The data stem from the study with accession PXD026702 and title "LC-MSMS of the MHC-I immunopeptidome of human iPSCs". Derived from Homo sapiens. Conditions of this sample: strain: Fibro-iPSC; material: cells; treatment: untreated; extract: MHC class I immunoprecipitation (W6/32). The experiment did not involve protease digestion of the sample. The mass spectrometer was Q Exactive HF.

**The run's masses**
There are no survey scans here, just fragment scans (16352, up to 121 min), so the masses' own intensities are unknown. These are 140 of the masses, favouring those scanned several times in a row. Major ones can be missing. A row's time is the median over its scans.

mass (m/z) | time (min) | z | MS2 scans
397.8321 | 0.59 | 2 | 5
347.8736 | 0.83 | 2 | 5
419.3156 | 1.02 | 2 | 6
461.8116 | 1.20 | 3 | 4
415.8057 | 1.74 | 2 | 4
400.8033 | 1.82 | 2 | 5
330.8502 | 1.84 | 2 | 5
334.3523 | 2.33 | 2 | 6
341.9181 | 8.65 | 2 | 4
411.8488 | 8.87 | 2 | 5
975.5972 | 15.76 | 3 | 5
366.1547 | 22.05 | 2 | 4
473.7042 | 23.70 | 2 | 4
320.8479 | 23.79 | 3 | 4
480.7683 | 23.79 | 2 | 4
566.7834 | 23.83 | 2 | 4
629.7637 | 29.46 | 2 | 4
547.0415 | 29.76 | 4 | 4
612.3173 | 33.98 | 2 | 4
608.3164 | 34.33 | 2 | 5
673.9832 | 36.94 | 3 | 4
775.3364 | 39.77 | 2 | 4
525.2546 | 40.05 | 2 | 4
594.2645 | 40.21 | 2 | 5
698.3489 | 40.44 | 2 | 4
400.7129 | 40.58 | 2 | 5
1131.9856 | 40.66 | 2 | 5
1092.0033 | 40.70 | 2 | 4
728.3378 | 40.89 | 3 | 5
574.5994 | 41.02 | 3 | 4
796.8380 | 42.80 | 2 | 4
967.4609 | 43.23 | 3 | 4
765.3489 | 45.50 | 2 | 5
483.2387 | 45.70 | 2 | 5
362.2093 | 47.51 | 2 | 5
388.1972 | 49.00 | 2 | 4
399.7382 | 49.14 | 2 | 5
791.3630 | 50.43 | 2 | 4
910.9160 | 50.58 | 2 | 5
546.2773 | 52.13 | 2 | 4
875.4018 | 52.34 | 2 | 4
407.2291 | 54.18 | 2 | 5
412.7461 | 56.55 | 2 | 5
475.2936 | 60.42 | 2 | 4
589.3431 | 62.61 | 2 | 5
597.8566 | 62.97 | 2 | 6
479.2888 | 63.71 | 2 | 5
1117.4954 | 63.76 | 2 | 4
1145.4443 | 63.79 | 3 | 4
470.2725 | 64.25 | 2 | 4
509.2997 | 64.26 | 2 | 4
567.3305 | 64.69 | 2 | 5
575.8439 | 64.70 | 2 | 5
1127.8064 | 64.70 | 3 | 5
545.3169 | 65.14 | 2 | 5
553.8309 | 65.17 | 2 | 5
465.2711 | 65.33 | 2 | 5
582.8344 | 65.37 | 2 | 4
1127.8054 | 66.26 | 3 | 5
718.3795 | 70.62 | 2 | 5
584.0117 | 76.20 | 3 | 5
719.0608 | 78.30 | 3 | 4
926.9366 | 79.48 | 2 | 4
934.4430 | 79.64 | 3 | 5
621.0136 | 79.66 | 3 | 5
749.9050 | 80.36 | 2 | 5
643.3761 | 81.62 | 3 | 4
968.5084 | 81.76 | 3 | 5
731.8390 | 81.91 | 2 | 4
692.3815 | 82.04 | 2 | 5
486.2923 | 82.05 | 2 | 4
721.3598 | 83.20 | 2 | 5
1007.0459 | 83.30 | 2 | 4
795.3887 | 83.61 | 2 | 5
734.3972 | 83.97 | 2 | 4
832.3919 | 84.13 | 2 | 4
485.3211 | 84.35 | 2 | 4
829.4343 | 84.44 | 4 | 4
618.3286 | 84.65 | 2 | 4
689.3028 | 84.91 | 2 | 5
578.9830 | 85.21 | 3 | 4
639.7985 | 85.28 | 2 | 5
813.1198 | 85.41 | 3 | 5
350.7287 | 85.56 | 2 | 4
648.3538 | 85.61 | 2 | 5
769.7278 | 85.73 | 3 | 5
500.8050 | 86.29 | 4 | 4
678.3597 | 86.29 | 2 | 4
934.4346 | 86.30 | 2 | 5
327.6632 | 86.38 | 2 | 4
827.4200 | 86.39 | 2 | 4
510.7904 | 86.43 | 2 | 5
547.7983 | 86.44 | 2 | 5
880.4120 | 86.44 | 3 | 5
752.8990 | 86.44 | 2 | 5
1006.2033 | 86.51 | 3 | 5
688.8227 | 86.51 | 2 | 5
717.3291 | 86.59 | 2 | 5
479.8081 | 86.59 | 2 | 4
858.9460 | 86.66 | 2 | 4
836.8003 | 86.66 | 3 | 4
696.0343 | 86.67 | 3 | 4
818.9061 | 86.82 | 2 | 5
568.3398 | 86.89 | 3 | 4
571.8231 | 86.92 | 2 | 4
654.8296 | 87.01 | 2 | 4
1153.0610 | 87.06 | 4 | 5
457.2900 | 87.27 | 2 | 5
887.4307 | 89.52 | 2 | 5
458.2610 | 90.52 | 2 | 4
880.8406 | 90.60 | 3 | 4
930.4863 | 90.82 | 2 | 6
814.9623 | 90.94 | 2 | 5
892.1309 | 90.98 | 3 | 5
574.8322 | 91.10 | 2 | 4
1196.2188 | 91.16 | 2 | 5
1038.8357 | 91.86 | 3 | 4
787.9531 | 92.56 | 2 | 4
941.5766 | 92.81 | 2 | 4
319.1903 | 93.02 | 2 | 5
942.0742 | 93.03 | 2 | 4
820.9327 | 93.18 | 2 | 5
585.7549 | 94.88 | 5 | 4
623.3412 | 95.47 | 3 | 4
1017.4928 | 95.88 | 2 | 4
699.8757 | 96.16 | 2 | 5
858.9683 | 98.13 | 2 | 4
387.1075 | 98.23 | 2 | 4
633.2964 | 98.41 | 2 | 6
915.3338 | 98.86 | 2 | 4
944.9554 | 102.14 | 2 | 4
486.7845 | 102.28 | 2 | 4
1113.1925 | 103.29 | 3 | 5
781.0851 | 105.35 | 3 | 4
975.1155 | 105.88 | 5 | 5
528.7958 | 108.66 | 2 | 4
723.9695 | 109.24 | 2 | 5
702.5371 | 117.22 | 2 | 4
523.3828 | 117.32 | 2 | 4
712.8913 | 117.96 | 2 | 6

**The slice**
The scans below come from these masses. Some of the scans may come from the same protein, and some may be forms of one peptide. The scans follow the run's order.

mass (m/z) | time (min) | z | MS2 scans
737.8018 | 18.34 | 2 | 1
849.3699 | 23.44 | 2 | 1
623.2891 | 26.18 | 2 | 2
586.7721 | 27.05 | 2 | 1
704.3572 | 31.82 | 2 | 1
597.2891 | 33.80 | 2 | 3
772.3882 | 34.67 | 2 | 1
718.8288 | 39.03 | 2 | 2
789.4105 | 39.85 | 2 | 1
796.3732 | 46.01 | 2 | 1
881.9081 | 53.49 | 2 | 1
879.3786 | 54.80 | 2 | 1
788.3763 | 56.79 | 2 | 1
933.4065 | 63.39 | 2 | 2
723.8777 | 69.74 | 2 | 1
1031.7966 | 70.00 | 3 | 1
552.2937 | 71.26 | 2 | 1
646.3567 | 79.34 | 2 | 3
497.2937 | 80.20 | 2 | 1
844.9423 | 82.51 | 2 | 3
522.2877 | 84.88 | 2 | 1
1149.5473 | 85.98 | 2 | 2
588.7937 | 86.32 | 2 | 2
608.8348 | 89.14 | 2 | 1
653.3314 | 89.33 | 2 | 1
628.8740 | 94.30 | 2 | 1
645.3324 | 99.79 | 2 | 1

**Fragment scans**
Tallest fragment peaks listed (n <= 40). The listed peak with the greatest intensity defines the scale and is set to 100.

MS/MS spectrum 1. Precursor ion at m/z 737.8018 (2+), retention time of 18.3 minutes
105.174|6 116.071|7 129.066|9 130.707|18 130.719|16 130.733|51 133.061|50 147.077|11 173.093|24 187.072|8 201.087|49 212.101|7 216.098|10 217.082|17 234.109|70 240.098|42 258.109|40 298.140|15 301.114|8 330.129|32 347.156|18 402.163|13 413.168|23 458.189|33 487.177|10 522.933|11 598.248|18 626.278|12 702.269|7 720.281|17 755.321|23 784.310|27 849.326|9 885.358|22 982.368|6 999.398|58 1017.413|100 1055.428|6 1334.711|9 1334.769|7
Fragment matches: [(133.061, "y_1"), (234.109, "y_2"), (720.281, "y_7"), (849.326, "y_8"), (1017.413, "y_10"), (201.087, "b_2"), (330.129, "b_3"), (458.189, "b_4"), (626.278, "b_6"), (755.321, "b_7"), (1055.428, "b_10"), (216.098, "y_2-H2O"), (217.082, "y_2-NH3"), (402.163, "y_4-H2O"), (702.269, "y_7-H2O"), (999.398, "y_10-H2O"), (173.093, "a_2"), (187.072, "int GE"), (240.098, "int EQ-H2O"), (258.109, "int EQ"), (298.140, "int PAE"), (301.114, "int DGQ"), (413.168, "int PAED"), (598.248, "int PAEDGQ")]
Sequences that fit: {"AEEQPAEDGQGETN": "very high"}
Protein: Translocation protein SEC63 homolog (SEC63, Q9UGP8)

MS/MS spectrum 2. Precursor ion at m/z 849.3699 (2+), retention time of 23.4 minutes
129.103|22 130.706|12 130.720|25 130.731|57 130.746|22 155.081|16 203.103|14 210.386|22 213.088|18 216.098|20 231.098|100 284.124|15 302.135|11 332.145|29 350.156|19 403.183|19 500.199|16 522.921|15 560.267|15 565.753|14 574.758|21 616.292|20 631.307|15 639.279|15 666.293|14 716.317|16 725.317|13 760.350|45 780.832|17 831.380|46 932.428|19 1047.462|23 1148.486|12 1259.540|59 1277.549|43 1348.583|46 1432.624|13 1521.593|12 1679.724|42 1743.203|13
Fragment matches: [(350.156, "y_3"), (216.098, "b_2"), (560.267, "b_5"), (631.307, "b_6"), (760.350, "b_7"), (831.380, "b_8"), (932.428, "b_9"), (1047.462, "b_10"), (574.758, "b_11²⁺"), (1277.549, "b_12"), (639.279, "b_12²⁺"), (1348.583, "b_13"), (725.317, "b_14²⁺"), (231.098, "y_2-H2O"), (332.145, "y_3-H2O"), (403.183, "y_4-H2O"), (565.753, "b_11-H2O²⁺"), (1259.540, "b_12-H2O"), (666.293, "b_13-NH3²⁺"), (1432.624, "b_14-NH3"), (716.317, "b_14-H2O²⁺"), (780.832, "b_15-H2O²⁺"), (284.124, "int EAT-H2O"), (302.135, "int EAT")]
Sequences that fit: {"SQKTDAEATDTEATET": "very high"}
Protein: Small ribosomal subunit protein bS16m (MRPS16, Q9Y3D3)

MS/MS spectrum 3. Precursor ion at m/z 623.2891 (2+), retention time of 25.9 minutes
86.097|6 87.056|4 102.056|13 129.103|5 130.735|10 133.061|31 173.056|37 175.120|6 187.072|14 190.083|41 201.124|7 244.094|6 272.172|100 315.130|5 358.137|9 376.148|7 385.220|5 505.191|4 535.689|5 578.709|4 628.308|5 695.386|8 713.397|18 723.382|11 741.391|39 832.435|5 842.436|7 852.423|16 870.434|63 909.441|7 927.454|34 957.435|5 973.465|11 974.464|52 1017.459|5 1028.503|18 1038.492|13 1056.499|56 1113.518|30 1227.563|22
Fragment matches: [(133.061, "y_1"), (190.083, "y_2"), (376.148, "y_4"), (505.191, "y_5"), (1017.459, "y_10"), (385.220, "b_3"), (628.308, "b_6"), (741.391, "b_7"), (870.434, "b_8"), (927.454, "b_9"), (1056.499, "b_10"), (1113.518, "b_11"), (173.056, "y_2-NH3"), (358.137, "y_4-H2O"), (723.382, "b_7-H2O"), (852.423, "b_8-H2O"), (909.441, "b_9-H2O"), (1038.492, "b_10-H2O"), (102.056, "a_1"), (201.124, "a_2"), (713.397, "a_7"), (842.436, "a_8"), (1028.503, "a_10"), (187.072, "int EG"), (244.094, "int EGG"), (86.097, "imm L/I"), (87.056, "imm N")]
Sequences that fit: {"EVREGGIEGEGN": "very high"}
Protein: DBIRD complex subunit ZNF326 (ZNF326, Q5BKZ1)

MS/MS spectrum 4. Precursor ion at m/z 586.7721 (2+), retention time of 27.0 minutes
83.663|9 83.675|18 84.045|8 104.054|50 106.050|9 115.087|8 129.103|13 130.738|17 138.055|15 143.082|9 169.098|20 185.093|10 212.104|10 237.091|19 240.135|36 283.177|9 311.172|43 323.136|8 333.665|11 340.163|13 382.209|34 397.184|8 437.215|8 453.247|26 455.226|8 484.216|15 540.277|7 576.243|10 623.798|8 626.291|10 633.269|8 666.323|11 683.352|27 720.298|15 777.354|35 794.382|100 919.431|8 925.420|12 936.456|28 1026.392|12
Fragment matches: [(106.050, "y_1"), (237.091, "y_2"), (576.243, "y_5"), (633.269, "y_6"), (720.298, "y_7"), (143.082, "b_2"), (240.135, "b_3"), (311.172, "b_4"), (382.209, "b_5"), (453.247, "b_6"), (540.277, "b_7"), (936.456, "b_11"), (919.431, "b_11-NH3"), (115.087, "a_2"), (283.177, "a_4"), (169.098, "int AP"), (212.104, "int PN"), (340.163, "int PNQ"), (397.184, "int GPNQ"), (455.226, "int PAAASG"), (84.045, "imm Q-NH3"), (104.054, "imm M")]
Sequences that fit: {"AAPAAASGPNQMS": "very high"}
Protein: ATP synthase F(1) complex subunit delta, mitochondrial (ATP5F1D, P30049)

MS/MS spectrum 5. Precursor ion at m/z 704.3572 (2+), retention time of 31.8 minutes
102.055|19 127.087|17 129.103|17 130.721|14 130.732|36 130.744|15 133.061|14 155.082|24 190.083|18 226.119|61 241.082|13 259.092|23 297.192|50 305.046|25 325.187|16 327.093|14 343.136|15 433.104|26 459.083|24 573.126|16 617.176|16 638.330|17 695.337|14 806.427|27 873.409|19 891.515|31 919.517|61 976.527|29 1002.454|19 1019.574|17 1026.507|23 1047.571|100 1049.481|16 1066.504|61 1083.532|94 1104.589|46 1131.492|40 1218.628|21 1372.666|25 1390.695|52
Fragment matches: [(133.061, "y_1"), (190.083, "y_2"), (1026.507, "y_11"), (1083.532, "y_12"), (155.082, "b_2"), (226.119, "b_3"), (325.187, "b_4"), (806.427, "b_9"), (919.517, "b_10"), (976.527, "b_11"), (1047.571, "b_12"), (1104.589, "b_13"), (1218.628, "b_14"), (638.330, "b_15²⁺"), (343.136, "y_4-H2O"), (1066.504, "y_12-NH3"), (127.087, "a_2"), (297.192, "a_4"), (891.515, "a_10"), (1019.574, "a_12")]
Sequences that fit: {"GPAVGPRGNLGAGNGN": "very high"}
Protein: Matrin-3 (MATR3, P43243)

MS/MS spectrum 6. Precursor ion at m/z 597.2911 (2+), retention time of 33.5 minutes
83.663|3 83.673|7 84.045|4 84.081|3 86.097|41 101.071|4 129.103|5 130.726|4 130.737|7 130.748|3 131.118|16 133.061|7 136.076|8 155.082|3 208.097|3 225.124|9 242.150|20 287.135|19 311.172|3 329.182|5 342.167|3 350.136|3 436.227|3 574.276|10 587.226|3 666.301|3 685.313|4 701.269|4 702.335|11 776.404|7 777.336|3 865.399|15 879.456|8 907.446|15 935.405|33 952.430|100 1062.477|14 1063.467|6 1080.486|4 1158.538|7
Fragment matches: [(133.061, "y_1"), (287.135, "y_3"), (574.276, "y_5"), (702.335, "y_6"), (865.399, "y_7"), (952.430, "y_8"), (1080.486, "y_9"), (242.150, "b_2"), (329.182, "b_3"), (776.404, "b_6"), (907.446, "b_7"), (685.313, "y_6-NH3"), (935.405, "y_8-NH3"), (1062.477, "y_9-H2O"), (1063.467, "y_9-NH3"), (225.124, "b_2-NH3"), (311.172, "b_3-H2O"), (879.456, "a_7"), (155.082, "int PG"), (84.045, "imm Q-NH3"), (86.097, "imm L/I"), (101.071, "imm Q"), (136.076, "imm Y")]
Sequences that fit: {"IQSYQRMPGN": "very high"}
Protein: Sentrin-specific protease 3 (SENP3, Q9H4L4)

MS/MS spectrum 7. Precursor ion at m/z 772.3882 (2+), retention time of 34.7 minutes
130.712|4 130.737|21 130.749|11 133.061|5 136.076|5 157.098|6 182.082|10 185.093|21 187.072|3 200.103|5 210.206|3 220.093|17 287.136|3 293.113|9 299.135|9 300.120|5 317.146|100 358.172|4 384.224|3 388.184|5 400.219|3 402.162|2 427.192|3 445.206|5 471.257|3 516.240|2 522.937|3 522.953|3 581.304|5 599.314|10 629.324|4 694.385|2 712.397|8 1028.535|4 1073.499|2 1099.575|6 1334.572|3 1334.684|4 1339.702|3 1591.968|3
Fragment matches: [(133.061, "y_1"), (220.093, "y_2"), (317.146, "y_3"), (445.206, "y_4"), (516.240, "y_5"), (400.219, "b_4"), (471.257, "b_5"), (599.314, "b_6"), (712.397, "b_7"), (1028.535, "b_10"), (1099.575, "b_11"), (299.135, "y_3-H2O"), (300.120, "y_3-NH3"), (427.192, "y_4-H2O"), (581.304, "b_6-H2O"), (694.385, "b_7-H2O"), (157.098, "int PS-CO"), (185.093, "int PS"), (200.103, "int QA"), (287.136, "int SQA"), (358.172, "int SQAA"), (384.224, "int AAQL"), (388.184, "int STQA")]
Sequences that fit: {"ISQAAQLSTQAQPSN": "very high"}
Protein: WW domain-containing adapter protein with coiled-coil (WAC, Q9BTA9)

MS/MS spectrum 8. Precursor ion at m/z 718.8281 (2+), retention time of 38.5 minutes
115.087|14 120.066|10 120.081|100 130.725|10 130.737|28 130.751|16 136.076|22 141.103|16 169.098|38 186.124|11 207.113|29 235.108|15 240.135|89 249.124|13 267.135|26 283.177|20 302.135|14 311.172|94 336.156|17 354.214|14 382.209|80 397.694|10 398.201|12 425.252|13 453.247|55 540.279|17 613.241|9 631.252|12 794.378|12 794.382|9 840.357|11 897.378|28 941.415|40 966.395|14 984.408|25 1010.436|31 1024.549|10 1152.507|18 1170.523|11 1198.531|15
Compared with scan 4, the neutral mass is about 264.11 Da heavier. The peaks in common include that scan's b_3, b_4, b_5, b_6 and b_7. Shifted by that mass: scan 4's y_5 to 840.357 (y_7 here), y_6 to 897.378 (y_8 here), y_7 to 984.408 (y_9 here).
Fragment matches: [(120.066, "y_1"), (267.135, "y_2"), (840.357, "y_7"), (897.378, "y_8"), (984.408, "y_9"), (240.135, "b_3"), (311.172, "b_4"), (382.209, "b_5"), (453.247, "b_6"), (540.279, "b_7"), (1170.523, "b_13"), (249.124, "y_2-H2O"), (336.156, "y_3-H2O"), (966.395, "y_9-H2O"), (1152.507, "b_13-H2O"), (115.087, "a_2"), (283.177, "a_4"), (354.214, "a_5"), (425.252, "a_6"), (141.103, "int AP-CO"), (169.098, "int AP"), (207.113, "int SF-CO"), (235.108, "int SF"), (398.201, "int PAAAS"), (120.081, "imm F")]
Sequences that fit: {"AAPAAASGPNQM[Oxidation]SFT": "very high"}
Protein: ATP synthase F(1) complex subunit delta, mitochondrial (ATP5F1D, P30049)

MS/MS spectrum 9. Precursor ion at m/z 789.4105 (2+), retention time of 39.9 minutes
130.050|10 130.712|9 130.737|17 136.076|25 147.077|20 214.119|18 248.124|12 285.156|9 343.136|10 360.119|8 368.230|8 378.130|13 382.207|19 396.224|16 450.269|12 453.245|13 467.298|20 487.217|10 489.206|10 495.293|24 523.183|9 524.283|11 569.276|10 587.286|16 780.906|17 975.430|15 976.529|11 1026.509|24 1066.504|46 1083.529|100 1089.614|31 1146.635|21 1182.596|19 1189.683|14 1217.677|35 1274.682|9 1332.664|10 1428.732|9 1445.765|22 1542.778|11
Compared with scan 5, the neutral mass is about 170.11 Da heavier. Recurring here: scan 5's y_11 and y_12. Moved by the same mass: that scan's b_3 to 396.224 (b_5 here), b_4 to 495.293 (b_6 here), b_9 to 976.529 (b_11 here), b_10 to 1089.614 (b_12 here), b_11 to 1146.635 (b_13 here).
Fragment matches: [(489.206, "y_6"), (1026.509, "y_11"), (1083.529, "y_12"), (1182.596, "y_13"), (396.224, "b_5"), (495.293, "b_6"), (976.529, "b_11"), (1089.614, "b_12"), (1146.635, "b_13"), (1217.677, "b_14"), (1274.682, "b_15"), (1445.765, "b_17"), (343.136, "y_4-H2O"), (1066.504, "y_12-NH3"), (1428.732, "b_17-NH3"), (368.230, "a_5"), (467.298, "a_6"), (1189.683, "a_14"), (780.906, "precursor-NH3²⁺"), (285.156, "int GNL")]
Sequences that fit: {"LGGPAVGPRGNLGAGNGN": "very high"}
Protein: Matrin-3 (MATR3, P43243)

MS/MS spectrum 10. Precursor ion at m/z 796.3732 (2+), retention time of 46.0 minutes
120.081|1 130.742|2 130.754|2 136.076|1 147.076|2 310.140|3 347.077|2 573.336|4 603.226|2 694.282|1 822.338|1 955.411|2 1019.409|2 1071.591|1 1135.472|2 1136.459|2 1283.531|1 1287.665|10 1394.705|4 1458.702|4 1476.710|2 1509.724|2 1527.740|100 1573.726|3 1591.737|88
Fragment matches: [(573.336, "y_5"), (1071.591, "y_9"), (1287.665, "y_11"), (1019.409, "b_8"), (1458.702, "b_12"), (955.411, "b_8-CH4SO"), (1394.705, "b_12-CH4SO"), (1591.737, "precursor")]
Sequences that fit: {"[Acetyl]-M[Oxidation]DSEVQRDGRILD": "high"}
Protein: Anaphase-promoting complex subunit 13 (ANAPC13, Q9BS18)

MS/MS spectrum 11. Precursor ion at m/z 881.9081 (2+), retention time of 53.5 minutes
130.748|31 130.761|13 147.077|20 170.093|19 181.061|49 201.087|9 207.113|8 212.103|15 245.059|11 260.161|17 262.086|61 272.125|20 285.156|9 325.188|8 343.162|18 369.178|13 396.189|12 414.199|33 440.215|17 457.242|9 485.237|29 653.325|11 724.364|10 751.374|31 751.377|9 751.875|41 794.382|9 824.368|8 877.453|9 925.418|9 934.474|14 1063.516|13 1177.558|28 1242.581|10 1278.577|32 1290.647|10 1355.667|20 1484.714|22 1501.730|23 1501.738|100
Fragment matches: [(824.368, "y_7"), (1278.577, "y_13"), (201.087, "b_2"), (272.125, "b_3"), (343.162, "b_4"), (414.199, "b_5"), (485.237, "b_6"), (653.325, "b_8"), (724.364, "b_9"), (396.189, "b_5-H2O"), (457.242, "a_6"), (285.156, "int AAAA")]
Sequences that fit: {"AEAAAAPAAASGPNQMSFT": "high"}
Protein: ATP synthase F(1) complex subunit delta, mitochondrial (ATP5F1D, P30049)

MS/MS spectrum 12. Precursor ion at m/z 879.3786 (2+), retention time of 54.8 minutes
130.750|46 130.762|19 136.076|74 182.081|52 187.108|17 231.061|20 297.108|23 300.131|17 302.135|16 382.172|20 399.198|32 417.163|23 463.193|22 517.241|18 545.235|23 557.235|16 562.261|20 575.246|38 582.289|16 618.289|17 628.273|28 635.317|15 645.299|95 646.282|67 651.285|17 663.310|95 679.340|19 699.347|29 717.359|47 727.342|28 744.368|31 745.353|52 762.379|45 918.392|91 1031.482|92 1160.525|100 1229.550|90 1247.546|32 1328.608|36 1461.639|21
Fragment matches: [(182.081, "y_1"), (297.108, "y_2"), (645.299, "b_6"), (918.392, "b_9"), (1031.482, "b_10"), (1160.525, "b_11"), (1247.546, "b_12"), (1461.639, "b_14"), (1229.550, "b_12-H2O"), (1328.608, "b_13-H2O"), (187.108, "int SV"), (231.061, "int DD"), (302.135, "int SVD"), (417.163, "int SVDD"), (136.076, "imm Y")]
Sequences that fit: {"YSLHGSSGEIESVDDY": "high"}
Protein: GRB10-interacting GYF protein 1 (GIGYF1, O75420)

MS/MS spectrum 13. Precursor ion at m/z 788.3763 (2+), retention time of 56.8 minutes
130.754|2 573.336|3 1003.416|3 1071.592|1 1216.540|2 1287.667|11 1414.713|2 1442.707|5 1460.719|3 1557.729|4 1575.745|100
Relative to scan 10, the neutral mass is about 15.99 Da lighter. Recurring here: scan 10's y_5, y_9 and y_11. Moved by the same mass: that scan's b_8 to 1003.416, b_12 to 1442.707.
Fragment matches: [(573.336, "y_5"), (1071.592, "y_9"), (1287.667, "y_11"), (1003.416, "b_8"), (1216.540, "b_10"), (1442.707, "b_12"), (1414.713, "a_12"), (1575.745, "precursor")]
Sequences that fit: {"[Acetyl]-MDSEVQRDGRILD": "high"}
Protein: Anaphase-promoting complex subunit 13 (ANAPC13, Q9BS18)

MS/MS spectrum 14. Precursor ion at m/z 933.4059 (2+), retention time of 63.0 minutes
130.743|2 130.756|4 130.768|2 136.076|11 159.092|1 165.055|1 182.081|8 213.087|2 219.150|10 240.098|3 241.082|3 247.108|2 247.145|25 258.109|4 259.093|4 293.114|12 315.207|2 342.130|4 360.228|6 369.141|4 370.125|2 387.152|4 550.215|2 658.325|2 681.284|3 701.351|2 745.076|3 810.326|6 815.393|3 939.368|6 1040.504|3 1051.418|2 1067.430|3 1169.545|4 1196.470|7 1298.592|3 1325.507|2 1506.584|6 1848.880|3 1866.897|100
Fragment matches: [(182.081, "y_1"), (1051.418, "y_8"), (1506.584, "y_13"), (247.145, "b_2"), (360.228, "b_3"), (701.351, "b_6"), (815.393, "b_8"), (1040.504, "b_10"), (1169.545, "b_11"), (1298.592, "b_12"), (293.114, "y_2-H2O"), (550.215, "y_4-H2O"), (219.150, "a_2"), (342.130, "int PDE"), (369.141, "int QEE-H2O"), (387.152, "int QEE"), (136.076, "imm Y")]
Sequences that fit: {"FVIPDEGGPQEEQEEY": "very high"}
Protein: Microtubule-associated protein RP/EB family member 1 (MAPRE1, Q15691)

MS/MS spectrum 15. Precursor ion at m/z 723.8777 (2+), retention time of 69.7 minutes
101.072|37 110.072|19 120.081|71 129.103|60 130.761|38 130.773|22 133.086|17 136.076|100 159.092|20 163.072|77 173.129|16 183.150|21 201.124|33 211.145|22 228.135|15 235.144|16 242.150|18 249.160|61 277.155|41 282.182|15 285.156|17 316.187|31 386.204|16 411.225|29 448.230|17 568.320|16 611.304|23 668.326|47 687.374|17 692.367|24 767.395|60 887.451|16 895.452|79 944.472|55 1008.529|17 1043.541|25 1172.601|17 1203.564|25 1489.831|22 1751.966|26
Fragment matches: [(163.072, "y_2"), (277.155, "b_2"), (687.374, "b_6"), (887.451, "b_8"), (944.472, "b_9"), (1043.541, "b_10"), (386.204, "y_4-H2O"), (249.160, "a_2"), (282.182, "int PLA"), (285.156, "int GVQ"), (411.225, "int PLAE"), (611.304, "int PLAEAE"), (101.072, "imm Q"), (136.076, "imm Y")]
Sequences that fit: {"IYPLAEAEGVQISG": "high"}
Protein: Zinc finger protein 574 (ZNF574, Q6ZN55)

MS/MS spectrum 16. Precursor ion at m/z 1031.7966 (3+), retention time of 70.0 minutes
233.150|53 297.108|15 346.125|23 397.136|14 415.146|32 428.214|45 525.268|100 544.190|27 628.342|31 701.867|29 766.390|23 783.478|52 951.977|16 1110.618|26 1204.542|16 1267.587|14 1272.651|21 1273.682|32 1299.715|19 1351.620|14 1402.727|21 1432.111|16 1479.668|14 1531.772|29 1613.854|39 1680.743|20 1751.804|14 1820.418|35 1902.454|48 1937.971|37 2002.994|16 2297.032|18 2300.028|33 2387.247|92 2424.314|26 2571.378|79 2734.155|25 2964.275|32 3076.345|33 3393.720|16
Fragment matches: -
Sequences that fit: none found

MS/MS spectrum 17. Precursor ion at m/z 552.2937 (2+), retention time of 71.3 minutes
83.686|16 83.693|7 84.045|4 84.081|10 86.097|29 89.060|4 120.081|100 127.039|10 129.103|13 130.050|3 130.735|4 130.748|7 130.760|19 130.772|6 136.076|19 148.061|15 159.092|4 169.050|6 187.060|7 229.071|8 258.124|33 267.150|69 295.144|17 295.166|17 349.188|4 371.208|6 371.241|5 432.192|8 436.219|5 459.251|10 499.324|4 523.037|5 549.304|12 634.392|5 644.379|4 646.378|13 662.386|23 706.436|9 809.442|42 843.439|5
Fragment matches: [(148.061, "y_1"), (646.378, "y_6"), (809.442, "y_7"), (295.144, "b_2"), (843.439, "b_7"), (130.050, "y_1-H2O"), (267.150, "a_2"), (349.188, "int YGK"), (436.219, "int YGKS"), (84.045, "imm E-H2O"), (84.081, "imm K-NH3"), (86.097, "imm L/I"), (120.081, "imm F"), (136.076, "imm Y")]
Sequences that fit: {"FFYGKSLLE": "very high"}
Protein: Nuclear autoantigenic sperm protein (NASP, P49321)

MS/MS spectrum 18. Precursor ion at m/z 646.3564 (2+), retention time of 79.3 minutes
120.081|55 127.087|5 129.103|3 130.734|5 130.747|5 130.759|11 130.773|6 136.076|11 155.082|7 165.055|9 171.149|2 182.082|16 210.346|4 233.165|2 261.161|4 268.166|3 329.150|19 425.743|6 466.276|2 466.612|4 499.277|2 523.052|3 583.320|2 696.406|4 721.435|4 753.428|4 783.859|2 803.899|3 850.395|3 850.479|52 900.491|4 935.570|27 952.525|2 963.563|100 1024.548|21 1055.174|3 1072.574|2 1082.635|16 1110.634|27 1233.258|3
Fragment matches: [(182.082, "y_1"), (329.150, "y_2"), (1024.548, "y_8"), (155.082, "b_2"), (268.166, "b_3"), (261.161, "b_5²⁺"), (721.435, "b_7"), (850.479, "b_8"), (425.743, "b_8²⁺"), (963.563, "b_9"), (1110.634, "b_10"), (127.087, "a_2"), (935.570, "a_9"), (1082.635, "a_10"), (583.320, "int PRTVE"), (696.406, "int PRTVEL"), (120.081, "imm F"), (136.076, "imm Y")]
Sequences that fit: {"GPLPRTVELFY": "very high"}
Protein: Glutathione S-transferase kappa 1 (GSTK1, Q9Y2Q3)

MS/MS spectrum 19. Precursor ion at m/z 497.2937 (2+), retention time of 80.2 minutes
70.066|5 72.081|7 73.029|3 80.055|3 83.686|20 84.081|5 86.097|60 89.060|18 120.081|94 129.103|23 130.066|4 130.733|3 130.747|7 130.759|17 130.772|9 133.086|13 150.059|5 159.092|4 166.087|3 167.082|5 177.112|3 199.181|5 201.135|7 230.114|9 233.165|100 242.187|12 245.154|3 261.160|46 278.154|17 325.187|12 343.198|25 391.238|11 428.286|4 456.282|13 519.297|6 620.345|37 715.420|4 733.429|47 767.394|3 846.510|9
Fragment matches: [(150.059, "y_1"), (278.154, "y_2"), (391.238, "y_3"), (519.297, "y_4"), (620.345, "y_5"), (733.429, "y_6"), (846.510, "y_7"), (261.160, "b_2"), (715.420, "y_6-H2O"), (233.165, "a_2"), (230.114, "int TQ"), (242.187, "int LK"), (325.187, "int ITQ-H2O"), (343.198, "int ITQ"), (456.282, "int LITQ"), (84.081, "imm K-NH3"), (86.097, "imm L/I"), (120.081, "imm F")]
Sequences that fit: {"FLITQLKM": "very high"}
Protein: ATP synthase F(0) complex subunit 8 (MT-ATP8, P03928)

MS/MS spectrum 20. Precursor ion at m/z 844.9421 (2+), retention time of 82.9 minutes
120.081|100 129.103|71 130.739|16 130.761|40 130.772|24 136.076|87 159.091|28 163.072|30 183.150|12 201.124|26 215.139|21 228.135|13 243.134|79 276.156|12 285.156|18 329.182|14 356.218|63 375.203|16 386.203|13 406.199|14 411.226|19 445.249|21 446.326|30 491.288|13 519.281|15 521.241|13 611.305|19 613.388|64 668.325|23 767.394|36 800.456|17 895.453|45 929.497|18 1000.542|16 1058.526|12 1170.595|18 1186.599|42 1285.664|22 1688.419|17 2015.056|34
Relative to scan 15, this peptide measures about 242.13 Da heavier. Shared peaks include that scan's y_2. Moved by the same mass: scan 15's b_2 to 519.281 (b_4 here), b_6 to 929.497 (b_8 here), b_9 to 1186.599 (b_11 here), b_10 to 1285.664 (b_12 here).
Fragment matches: [(163.072, "y_2"), (276.156, "y_3"), (1170.595, "y_12"), (243.134, "b_2"), (356.218, "b_3"), (519.281, "b_4"), (800.456, "b_7"), (929.497, "b_8"), (1000.542, "b_9"), (1186.599, "b_11"), (1285.664, "b_12"), (386.203, "y_4-H2O"), (215.139, "a_2"), (491.288, "a_4"), (285.156, "int GVQ"), (329.182, "int QIS"), (406.199, "int EIY"), (411.226, "int PLAE"), (611.305, "int PLAEAE"), (136.076, "imm Y")]
Sequences that fit: {"IEIYPLAEAEGVQISG": "very high"}
Protein: Zinc finger protein 574 (ZNF574, Q6ZN55)

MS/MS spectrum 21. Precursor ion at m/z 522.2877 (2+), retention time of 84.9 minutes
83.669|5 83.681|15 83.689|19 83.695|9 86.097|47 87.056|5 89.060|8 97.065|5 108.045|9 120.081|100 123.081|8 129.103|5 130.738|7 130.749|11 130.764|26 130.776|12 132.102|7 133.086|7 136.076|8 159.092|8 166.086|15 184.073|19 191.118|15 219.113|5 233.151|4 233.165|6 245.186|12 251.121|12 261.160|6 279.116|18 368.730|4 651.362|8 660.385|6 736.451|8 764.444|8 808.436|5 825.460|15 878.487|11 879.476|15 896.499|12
Fragment matches: [(166.086, "y_1"), (825.460, "y_6"), (896.499, "y_7"), (219.113, "b_2"), (651.362, "b_5"), (764.444, "b_6"), (878.487, "b_7"), (808.436, "y_6-NH3"), (879.476, "y_7-NH3"), (191.118, "a_2"), (736.451, "a_6"), (86.097, "imm L/I"), (87.056, "imm N"), (120.081, "imm F"), (136.076, "imm Y")]
Sequences that fit: {"FALRYLNF": "very high"}
Protein: Proliferating cell nuclear antigen (PCNA, P12004)

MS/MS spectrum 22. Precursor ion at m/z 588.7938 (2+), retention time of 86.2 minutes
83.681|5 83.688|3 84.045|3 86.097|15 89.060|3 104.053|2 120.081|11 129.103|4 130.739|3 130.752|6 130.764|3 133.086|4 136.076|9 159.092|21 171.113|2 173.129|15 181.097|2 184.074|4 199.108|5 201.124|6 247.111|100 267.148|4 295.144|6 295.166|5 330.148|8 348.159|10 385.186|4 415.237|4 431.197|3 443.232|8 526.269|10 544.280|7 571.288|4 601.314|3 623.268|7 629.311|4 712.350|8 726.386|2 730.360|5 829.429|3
Fragment matches: [(247.111, "y_2"), (348.159, "y_3"), (201.124, "b_2"), (829.429, "b_7"), (330.148, "y_3-H2O"), (443.232, "y_4-H2O"), (173.129, "a_2"), (171.113, "int PT-CO"), (181.097, "int PT-H2O"), (199.108, "int PT"), (385.186, "int WPT"), (544.280, "int PTMIT"), (86.097, "imm L/I"), (104.053, "imm M"), (159.092, "imm W")]
Sequences that fit: {"TVWPTMITPM": "high"}
Protein: ATP synthase F(0) complex subunit 8 (MT-ATP8, P03928)

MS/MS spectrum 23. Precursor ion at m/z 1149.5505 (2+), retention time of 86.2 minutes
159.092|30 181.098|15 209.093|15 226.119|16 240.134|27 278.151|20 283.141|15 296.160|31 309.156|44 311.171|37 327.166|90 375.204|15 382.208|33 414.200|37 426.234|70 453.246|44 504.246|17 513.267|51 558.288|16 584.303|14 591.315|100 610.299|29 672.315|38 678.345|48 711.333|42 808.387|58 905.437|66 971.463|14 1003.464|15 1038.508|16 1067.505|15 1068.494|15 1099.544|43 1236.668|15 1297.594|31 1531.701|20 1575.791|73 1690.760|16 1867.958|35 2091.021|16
Against scan 4, this peptide measures about 1125.56 Da heavier. Shared peaks include that scan's b_3, b_4, b_5 and b_6.
Fragment matches: [(591.315, "y_5"), (678.345, "y_6"), (240.134, "b_3"), (311.171, "b_4"), (382.208, "b_5"), (453.246, "b_6"), (375.204, "y_3-H2O"), (1531.701, "b_16-H2O"), (1690.760, "b_18-NH3"), (309.156, "int PTQ-H2O"), (327.166, "int PTQ"), (414.200, "int SPTQ"), (426.234, "int PTQV")]
Sequences that fit: {"AAPAAASGPNQMSFTFASPTQVF": "high"}
Protein: ATP synthase F(1) complex subunit delta, mitochondrial (ATP5F1D, P30049)

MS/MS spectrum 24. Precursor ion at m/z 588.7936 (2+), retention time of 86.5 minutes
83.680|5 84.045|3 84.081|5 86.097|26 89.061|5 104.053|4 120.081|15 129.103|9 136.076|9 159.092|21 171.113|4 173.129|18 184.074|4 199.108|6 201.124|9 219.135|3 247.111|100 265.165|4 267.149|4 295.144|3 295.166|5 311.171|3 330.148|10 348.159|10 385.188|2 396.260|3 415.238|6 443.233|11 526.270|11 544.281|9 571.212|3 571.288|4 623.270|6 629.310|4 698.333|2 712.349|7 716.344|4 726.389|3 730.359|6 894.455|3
Same precursor as scan 22 and at about the same time. The peaks in common include scan 22's b_2, y_2 and y_3.
Fragment matches: [(247.111, "y_2"), (348.159, "y_3"), (201.124, "b_2"), (716.344, "b_6"), (330.148, "y_3-H2O"), (443.233, "y_4-H2O"), (698.333, "b_6-H2O"), (173.129, "a_2"), (171.113, "int PT-CO"), (199.108, "int PT"), (385.188, "int WPT"), (544.281, "int PTMIT"), (86.097, "imm L/I"), (104.053, "imm M"), (159.092, "imm W")]
Sequences that fit: {"TVWPTMITPM": "high"}
Protein: ATP synthase F(0) complex subunit 8 (MT-ATP8, P03928)

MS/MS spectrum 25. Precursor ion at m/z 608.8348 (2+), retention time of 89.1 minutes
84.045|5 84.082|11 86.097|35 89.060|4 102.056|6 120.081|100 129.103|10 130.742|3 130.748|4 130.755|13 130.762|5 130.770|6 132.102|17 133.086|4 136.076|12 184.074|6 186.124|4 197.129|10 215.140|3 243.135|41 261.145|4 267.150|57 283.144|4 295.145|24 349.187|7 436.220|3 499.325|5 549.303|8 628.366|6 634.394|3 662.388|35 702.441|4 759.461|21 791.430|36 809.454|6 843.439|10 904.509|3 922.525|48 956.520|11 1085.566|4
Compared with scan 17, the neutral mass is about 113.08 Da heavier. The peaks in common include scan 17's b_2 and b_7. Moved by the same mass: that scan's y_1 to 261.145 (y_2 here), y_6 to 759.461 (y_7 here), y_7 to 922.525 (y_8 here).
Fragment matches: [(132.102, "y_1"), (261.145, "y_2"), (702.441, "y_6"), (759.461, "y_7"), (922.525, "y_8"), (295.145, "b_2"), (843.439, "b_7"), (956.520, "b_8"), (1085.566, "b_9"), (243.135, "y_2-H2O"), (904.509, "y_8-H2O"), (267.150, "a_2"), (186.124, "int GK"), (349.187, "int YGK"), (436.220, "int YGKS"), (84.045, "imm E-H2O"), (84.082, "imm K-NH3"), (86.097, "imm L/I"), (102.056, "imm E"), (120.081, "imm F"), (136.076, "imm Y")]
Sequences that fit: {"FFYGKSLLEL": "very high"}
Protein: Nuclear autoantigenic sperm protein (NASP, P49321)

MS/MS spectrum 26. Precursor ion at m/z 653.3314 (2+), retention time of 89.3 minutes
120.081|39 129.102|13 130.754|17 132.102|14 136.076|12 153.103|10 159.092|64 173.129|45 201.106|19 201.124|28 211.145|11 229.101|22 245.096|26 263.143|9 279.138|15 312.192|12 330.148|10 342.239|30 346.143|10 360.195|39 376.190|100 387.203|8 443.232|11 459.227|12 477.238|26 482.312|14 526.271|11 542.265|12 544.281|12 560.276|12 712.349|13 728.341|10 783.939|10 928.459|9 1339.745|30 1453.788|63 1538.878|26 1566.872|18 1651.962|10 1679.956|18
Fragment matches: [(132.102, "y_1"), (263.143, "y_2"), (360.195, "y_3"), (201.124, "b_2"), (387.203, "b_3"), (443.232, "y_4-H2O"), (928.459, "b_8-H2O"), (173.129, "a_2"), (312.192, "int ITP"), (330.148, "int TPM"), (346.143, "int PTM[Oxidation]"), (459.227, "int PTM[Oxidation]I"), (560.276, "int PTM[Oxidation]IT"), (159.092, "imm W")]
Sequences that fit: {"TVWPTM[Oxidation]ITPML": "moderate", "TVWPTMITPM[Oxidation]L": "very low"}
Localization is not certain.
Protein: ATP synthase F(0) complex subunit 8 (MT-ATP8, P03928)

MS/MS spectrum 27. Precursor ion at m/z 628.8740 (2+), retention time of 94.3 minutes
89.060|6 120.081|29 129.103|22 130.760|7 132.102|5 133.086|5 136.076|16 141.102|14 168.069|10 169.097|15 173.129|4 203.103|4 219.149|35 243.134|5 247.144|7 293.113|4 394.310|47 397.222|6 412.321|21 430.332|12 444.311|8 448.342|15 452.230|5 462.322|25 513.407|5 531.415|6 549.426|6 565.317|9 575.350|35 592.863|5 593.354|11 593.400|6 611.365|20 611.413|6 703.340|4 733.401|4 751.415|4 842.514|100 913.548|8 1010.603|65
Fragment matches: [(132.102, "y_1"), (842.514, "y_7"), (913.548, "y_8"), (1010.603, "y_9"), (247.144, "b_2"), (397.222, "b_4-H2O"), (219.149, "a_2"), (141.102, "int PA-CO"), (169.097, "int PA"), (452.230, "int PAPW"), (565.317, "int PAPWL"), (120.081, "imm F")]
Sequences that fit: {"FVPAPWLSVKL": "high"}
Protein: AP-2 complex subunit alpha-1 (AP2A1, O95782) (or a close relative)

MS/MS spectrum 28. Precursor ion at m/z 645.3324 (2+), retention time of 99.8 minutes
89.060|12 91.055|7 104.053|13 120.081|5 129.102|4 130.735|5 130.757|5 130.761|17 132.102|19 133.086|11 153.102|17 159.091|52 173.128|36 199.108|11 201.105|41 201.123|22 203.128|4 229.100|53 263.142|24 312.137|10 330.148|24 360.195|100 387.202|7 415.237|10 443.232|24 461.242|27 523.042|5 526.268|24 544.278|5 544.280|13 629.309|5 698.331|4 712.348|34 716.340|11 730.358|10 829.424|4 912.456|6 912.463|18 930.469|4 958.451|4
Compared with scan 22, this peptide measures about 113.08 Da heavier. Shared peaks include scan 22's b_2 and b_7. Shifted by that mass: scan 22's y_2 to 360.195 (y_3 here), y_3 to 461.242 (y_4 here).
Fragment matches: [(132.102, "y_1"), (263.142, "y_2"), (360.195, "y_3"), (461.242, "y_4"), (201.123, "b_2"), (387.202, "b_3"), (716.340, "b_6"), (829.424, "b_7"), (930.469, "b_8"), (443.232, "y_4-H2O"), (698.331, "b_6-H2O"), (912.463, "b_8-H2O"), (173.128, "a_2"), (199.108, "int PT"), (201.105, "int PM-CO"), (229.100, "int PM"), (312.137, "int PTM-H2O"), (330.148, "int PTM"), (544.278, "int PTMIT"), (104.053, "imm M"), (159.091, "imm W")]
Sequences that fit: {"TVWPTMITPML": "high"}
Protein: ATP synthase F(0) complex subunit 8 (MT-ATP8, P03928)

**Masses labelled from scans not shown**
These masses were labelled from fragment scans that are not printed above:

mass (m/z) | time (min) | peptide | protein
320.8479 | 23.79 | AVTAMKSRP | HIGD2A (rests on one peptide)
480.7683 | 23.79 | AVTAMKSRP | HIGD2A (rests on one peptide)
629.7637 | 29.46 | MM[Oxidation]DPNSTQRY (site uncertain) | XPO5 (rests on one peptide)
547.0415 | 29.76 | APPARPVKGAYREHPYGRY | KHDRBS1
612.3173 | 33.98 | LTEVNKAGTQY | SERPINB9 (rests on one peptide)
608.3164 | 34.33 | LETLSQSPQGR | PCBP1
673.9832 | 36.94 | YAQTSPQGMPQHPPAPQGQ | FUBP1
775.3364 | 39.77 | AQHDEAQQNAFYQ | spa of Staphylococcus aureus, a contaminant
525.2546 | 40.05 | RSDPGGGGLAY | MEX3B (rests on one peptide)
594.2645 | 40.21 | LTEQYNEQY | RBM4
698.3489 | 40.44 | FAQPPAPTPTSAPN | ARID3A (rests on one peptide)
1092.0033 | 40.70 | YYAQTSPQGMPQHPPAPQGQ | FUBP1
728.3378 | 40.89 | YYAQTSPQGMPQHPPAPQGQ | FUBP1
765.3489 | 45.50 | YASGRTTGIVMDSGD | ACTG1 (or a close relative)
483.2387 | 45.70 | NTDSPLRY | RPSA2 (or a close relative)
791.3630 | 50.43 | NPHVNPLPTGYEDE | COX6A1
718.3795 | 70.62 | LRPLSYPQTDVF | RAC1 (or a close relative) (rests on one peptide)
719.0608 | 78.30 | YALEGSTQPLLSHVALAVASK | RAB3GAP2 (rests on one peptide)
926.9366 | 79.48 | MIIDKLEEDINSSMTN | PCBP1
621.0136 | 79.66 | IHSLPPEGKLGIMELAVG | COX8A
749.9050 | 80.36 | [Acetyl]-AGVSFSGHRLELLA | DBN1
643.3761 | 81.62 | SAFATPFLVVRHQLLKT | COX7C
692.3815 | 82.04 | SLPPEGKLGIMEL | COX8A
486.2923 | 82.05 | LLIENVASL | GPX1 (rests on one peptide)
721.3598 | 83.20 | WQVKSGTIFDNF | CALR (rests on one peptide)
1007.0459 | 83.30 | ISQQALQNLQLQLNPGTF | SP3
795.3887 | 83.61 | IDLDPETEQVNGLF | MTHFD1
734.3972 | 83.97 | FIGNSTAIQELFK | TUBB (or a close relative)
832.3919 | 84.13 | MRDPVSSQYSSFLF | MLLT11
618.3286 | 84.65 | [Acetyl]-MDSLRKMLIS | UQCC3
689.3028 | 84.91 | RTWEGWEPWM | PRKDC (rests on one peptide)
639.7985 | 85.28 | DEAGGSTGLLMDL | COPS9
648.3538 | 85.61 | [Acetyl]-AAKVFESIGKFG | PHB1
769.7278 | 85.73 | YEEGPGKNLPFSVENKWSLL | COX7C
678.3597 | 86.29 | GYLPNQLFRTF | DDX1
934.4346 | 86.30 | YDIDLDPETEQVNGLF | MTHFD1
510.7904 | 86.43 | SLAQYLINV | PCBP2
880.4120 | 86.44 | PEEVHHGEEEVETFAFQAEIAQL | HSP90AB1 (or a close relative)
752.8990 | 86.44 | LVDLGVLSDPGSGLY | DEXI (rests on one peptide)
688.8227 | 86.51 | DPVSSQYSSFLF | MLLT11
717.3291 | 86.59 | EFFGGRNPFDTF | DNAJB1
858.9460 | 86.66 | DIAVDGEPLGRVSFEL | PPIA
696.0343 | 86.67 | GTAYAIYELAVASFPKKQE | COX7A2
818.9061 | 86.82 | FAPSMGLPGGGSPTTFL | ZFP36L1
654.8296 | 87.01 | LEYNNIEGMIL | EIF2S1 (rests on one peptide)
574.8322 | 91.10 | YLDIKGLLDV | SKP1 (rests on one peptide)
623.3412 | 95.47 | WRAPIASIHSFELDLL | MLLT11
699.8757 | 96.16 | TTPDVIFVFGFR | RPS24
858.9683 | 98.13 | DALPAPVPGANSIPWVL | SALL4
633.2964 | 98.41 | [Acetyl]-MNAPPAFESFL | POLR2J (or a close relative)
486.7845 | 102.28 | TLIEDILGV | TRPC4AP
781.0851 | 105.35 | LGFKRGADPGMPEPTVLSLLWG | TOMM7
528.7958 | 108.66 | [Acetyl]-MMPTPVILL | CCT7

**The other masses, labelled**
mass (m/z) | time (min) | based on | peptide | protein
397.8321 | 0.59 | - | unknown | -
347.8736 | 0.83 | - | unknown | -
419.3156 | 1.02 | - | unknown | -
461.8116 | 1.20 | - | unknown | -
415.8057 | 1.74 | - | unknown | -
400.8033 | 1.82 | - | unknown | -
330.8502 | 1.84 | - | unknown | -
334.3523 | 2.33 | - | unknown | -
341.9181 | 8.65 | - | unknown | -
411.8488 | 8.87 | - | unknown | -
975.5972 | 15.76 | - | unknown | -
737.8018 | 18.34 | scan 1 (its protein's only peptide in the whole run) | AEEQPAEDGQGETN | SEC63 (rests on one peptide)
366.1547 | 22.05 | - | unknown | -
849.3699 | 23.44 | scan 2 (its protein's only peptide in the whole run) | SQKTDAEATDTEATET | MRPS16 (rests on one peptide)
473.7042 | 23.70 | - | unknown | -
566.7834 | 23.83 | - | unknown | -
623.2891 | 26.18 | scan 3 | EVREGGIEGEGN | ZNF326
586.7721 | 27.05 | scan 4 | AAPAAASGPNQMS | ATP5F1D
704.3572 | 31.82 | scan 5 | GPAVGPRGNLGAGNGN | MATR3
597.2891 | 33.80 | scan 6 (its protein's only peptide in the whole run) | IQSYQRMPGN | SENP3 (rests on one peptide)
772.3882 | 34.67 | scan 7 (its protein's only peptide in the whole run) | ISQAAQLSTQAQPSN | WAC (rests on one peptide)
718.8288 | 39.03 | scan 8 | AAPAAASGPNQM[Oxidation]SFT | ATP5F1D
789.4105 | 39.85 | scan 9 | LGGPAVGPRGNLGAGNGN | MATR3
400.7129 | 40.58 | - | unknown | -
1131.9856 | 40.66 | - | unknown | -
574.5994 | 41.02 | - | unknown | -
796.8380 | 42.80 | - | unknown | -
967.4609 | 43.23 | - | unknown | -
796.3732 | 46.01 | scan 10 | [Acetyl]-M[Oxidation]DSEVQRDGRILD | ANAPC13
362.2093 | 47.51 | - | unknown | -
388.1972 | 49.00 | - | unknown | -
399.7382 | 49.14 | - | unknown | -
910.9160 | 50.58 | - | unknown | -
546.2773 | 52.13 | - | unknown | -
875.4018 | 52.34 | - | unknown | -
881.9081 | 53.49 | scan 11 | AEAAAAPAAASGPNQMSFT | ATP5F1D
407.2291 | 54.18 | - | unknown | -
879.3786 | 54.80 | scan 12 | YSLHGSSGEIESVDDY | GIGYF1
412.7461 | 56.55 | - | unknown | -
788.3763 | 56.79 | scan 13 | [Acetyl]-MDSEVQRDGRILD | ANAPC13
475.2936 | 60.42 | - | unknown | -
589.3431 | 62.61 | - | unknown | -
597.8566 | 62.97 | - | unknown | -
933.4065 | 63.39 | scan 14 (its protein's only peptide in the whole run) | FVIPDEGGPQEEQEEY | MAPRE1 (rests on one peptide)
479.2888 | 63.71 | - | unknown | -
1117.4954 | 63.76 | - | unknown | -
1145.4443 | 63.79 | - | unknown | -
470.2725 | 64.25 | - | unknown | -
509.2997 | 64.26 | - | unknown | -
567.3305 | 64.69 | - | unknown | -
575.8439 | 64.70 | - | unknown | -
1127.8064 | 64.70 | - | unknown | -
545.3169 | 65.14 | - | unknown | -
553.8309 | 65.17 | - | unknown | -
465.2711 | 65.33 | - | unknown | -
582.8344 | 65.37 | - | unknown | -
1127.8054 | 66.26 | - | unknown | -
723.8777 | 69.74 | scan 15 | IYPLAEAEGVQISG | ZNF574
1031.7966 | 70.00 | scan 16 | unknown | -
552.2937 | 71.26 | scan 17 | FFYGKSLLE | NASP
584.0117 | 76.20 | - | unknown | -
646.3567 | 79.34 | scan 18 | GPLPRTVELFY | GSTK1
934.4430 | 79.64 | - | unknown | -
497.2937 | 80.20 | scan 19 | FLITQLKM | MT-ATP8
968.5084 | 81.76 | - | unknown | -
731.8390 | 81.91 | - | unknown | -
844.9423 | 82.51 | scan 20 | IEIYPLAEAEGVQISG | ZNF574
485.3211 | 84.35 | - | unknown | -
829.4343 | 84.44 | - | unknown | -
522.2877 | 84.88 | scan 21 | FALRYLNF | PCNA
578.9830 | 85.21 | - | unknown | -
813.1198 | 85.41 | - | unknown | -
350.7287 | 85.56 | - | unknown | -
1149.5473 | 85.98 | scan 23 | AAPAAASGPNQMSFTFASPTQVF | ATP5F1D
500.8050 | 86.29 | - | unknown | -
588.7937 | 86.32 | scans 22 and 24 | TVWPTMITPM | MT-ATP8
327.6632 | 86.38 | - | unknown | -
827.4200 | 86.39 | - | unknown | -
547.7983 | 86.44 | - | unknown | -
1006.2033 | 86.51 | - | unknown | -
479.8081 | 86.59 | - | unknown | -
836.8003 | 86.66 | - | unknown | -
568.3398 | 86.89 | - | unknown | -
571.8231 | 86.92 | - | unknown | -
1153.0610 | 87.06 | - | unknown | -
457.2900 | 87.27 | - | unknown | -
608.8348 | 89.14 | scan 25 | FFYGKSLLEL | NASP
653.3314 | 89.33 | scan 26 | TVWPTM[Oxidation]ITPML (site uncertain) | MT-ATP8
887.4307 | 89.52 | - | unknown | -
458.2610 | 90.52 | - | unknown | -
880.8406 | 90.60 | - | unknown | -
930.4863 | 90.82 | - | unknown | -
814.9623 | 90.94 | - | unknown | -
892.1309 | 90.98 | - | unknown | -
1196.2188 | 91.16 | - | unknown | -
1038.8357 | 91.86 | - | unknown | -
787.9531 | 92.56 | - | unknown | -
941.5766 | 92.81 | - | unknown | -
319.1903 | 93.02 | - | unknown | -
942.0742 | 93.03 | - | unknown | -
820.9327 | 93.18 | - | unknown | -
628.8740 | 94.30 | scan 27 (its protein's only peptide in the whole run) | FVPAPWLSVKL | AP2A1 (or a close relative) (rests on one peptide)
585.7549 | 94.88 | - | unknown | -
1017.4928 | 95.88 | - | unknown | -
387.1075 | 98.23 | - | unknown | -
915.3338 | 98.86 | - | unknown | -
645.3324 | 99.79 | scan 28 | TVWPTMITPML | MT-ATP8
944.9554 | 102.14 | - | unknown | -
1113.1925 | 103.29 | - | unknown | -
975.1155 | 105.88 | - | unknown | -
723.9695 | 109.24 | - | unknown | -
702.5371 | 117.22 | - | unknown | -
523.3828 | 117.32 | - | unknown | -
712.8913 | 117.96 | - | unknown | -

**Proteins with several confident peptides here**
- Scans 4, 8, 11 and 23: 4 peptides of ATP synthase F(1) complex subunit delta, mitochondrial (ATP5F1D, P30049). These scans cover residues 23-49 of its 168 residues.
- Scans 5 and 9: 2 peptides of Matrin-3 (MATR3, P43243). These scans cover residues 365-382 of its 847 residues.
- Scans 15 and 20: 2 peptides of Zinc finger protein 574 (ZNF574, Q6ZN55). These scans cover residues 881-896 of its 896 residues.
- Scans 17 and 25: 2 peptides of Nuclear autoantigenic sperm protein (NASP, P49321). These scans cover residues 89-98 of its 788 residues.
- Scans 19, 22, 24, 26 and 28: 3 peptides of ATP synthase F(0) complex subunit 8 (MT-ATP8, P03928). These scans cover residues 7-17 and 21-28 of its 68 residues.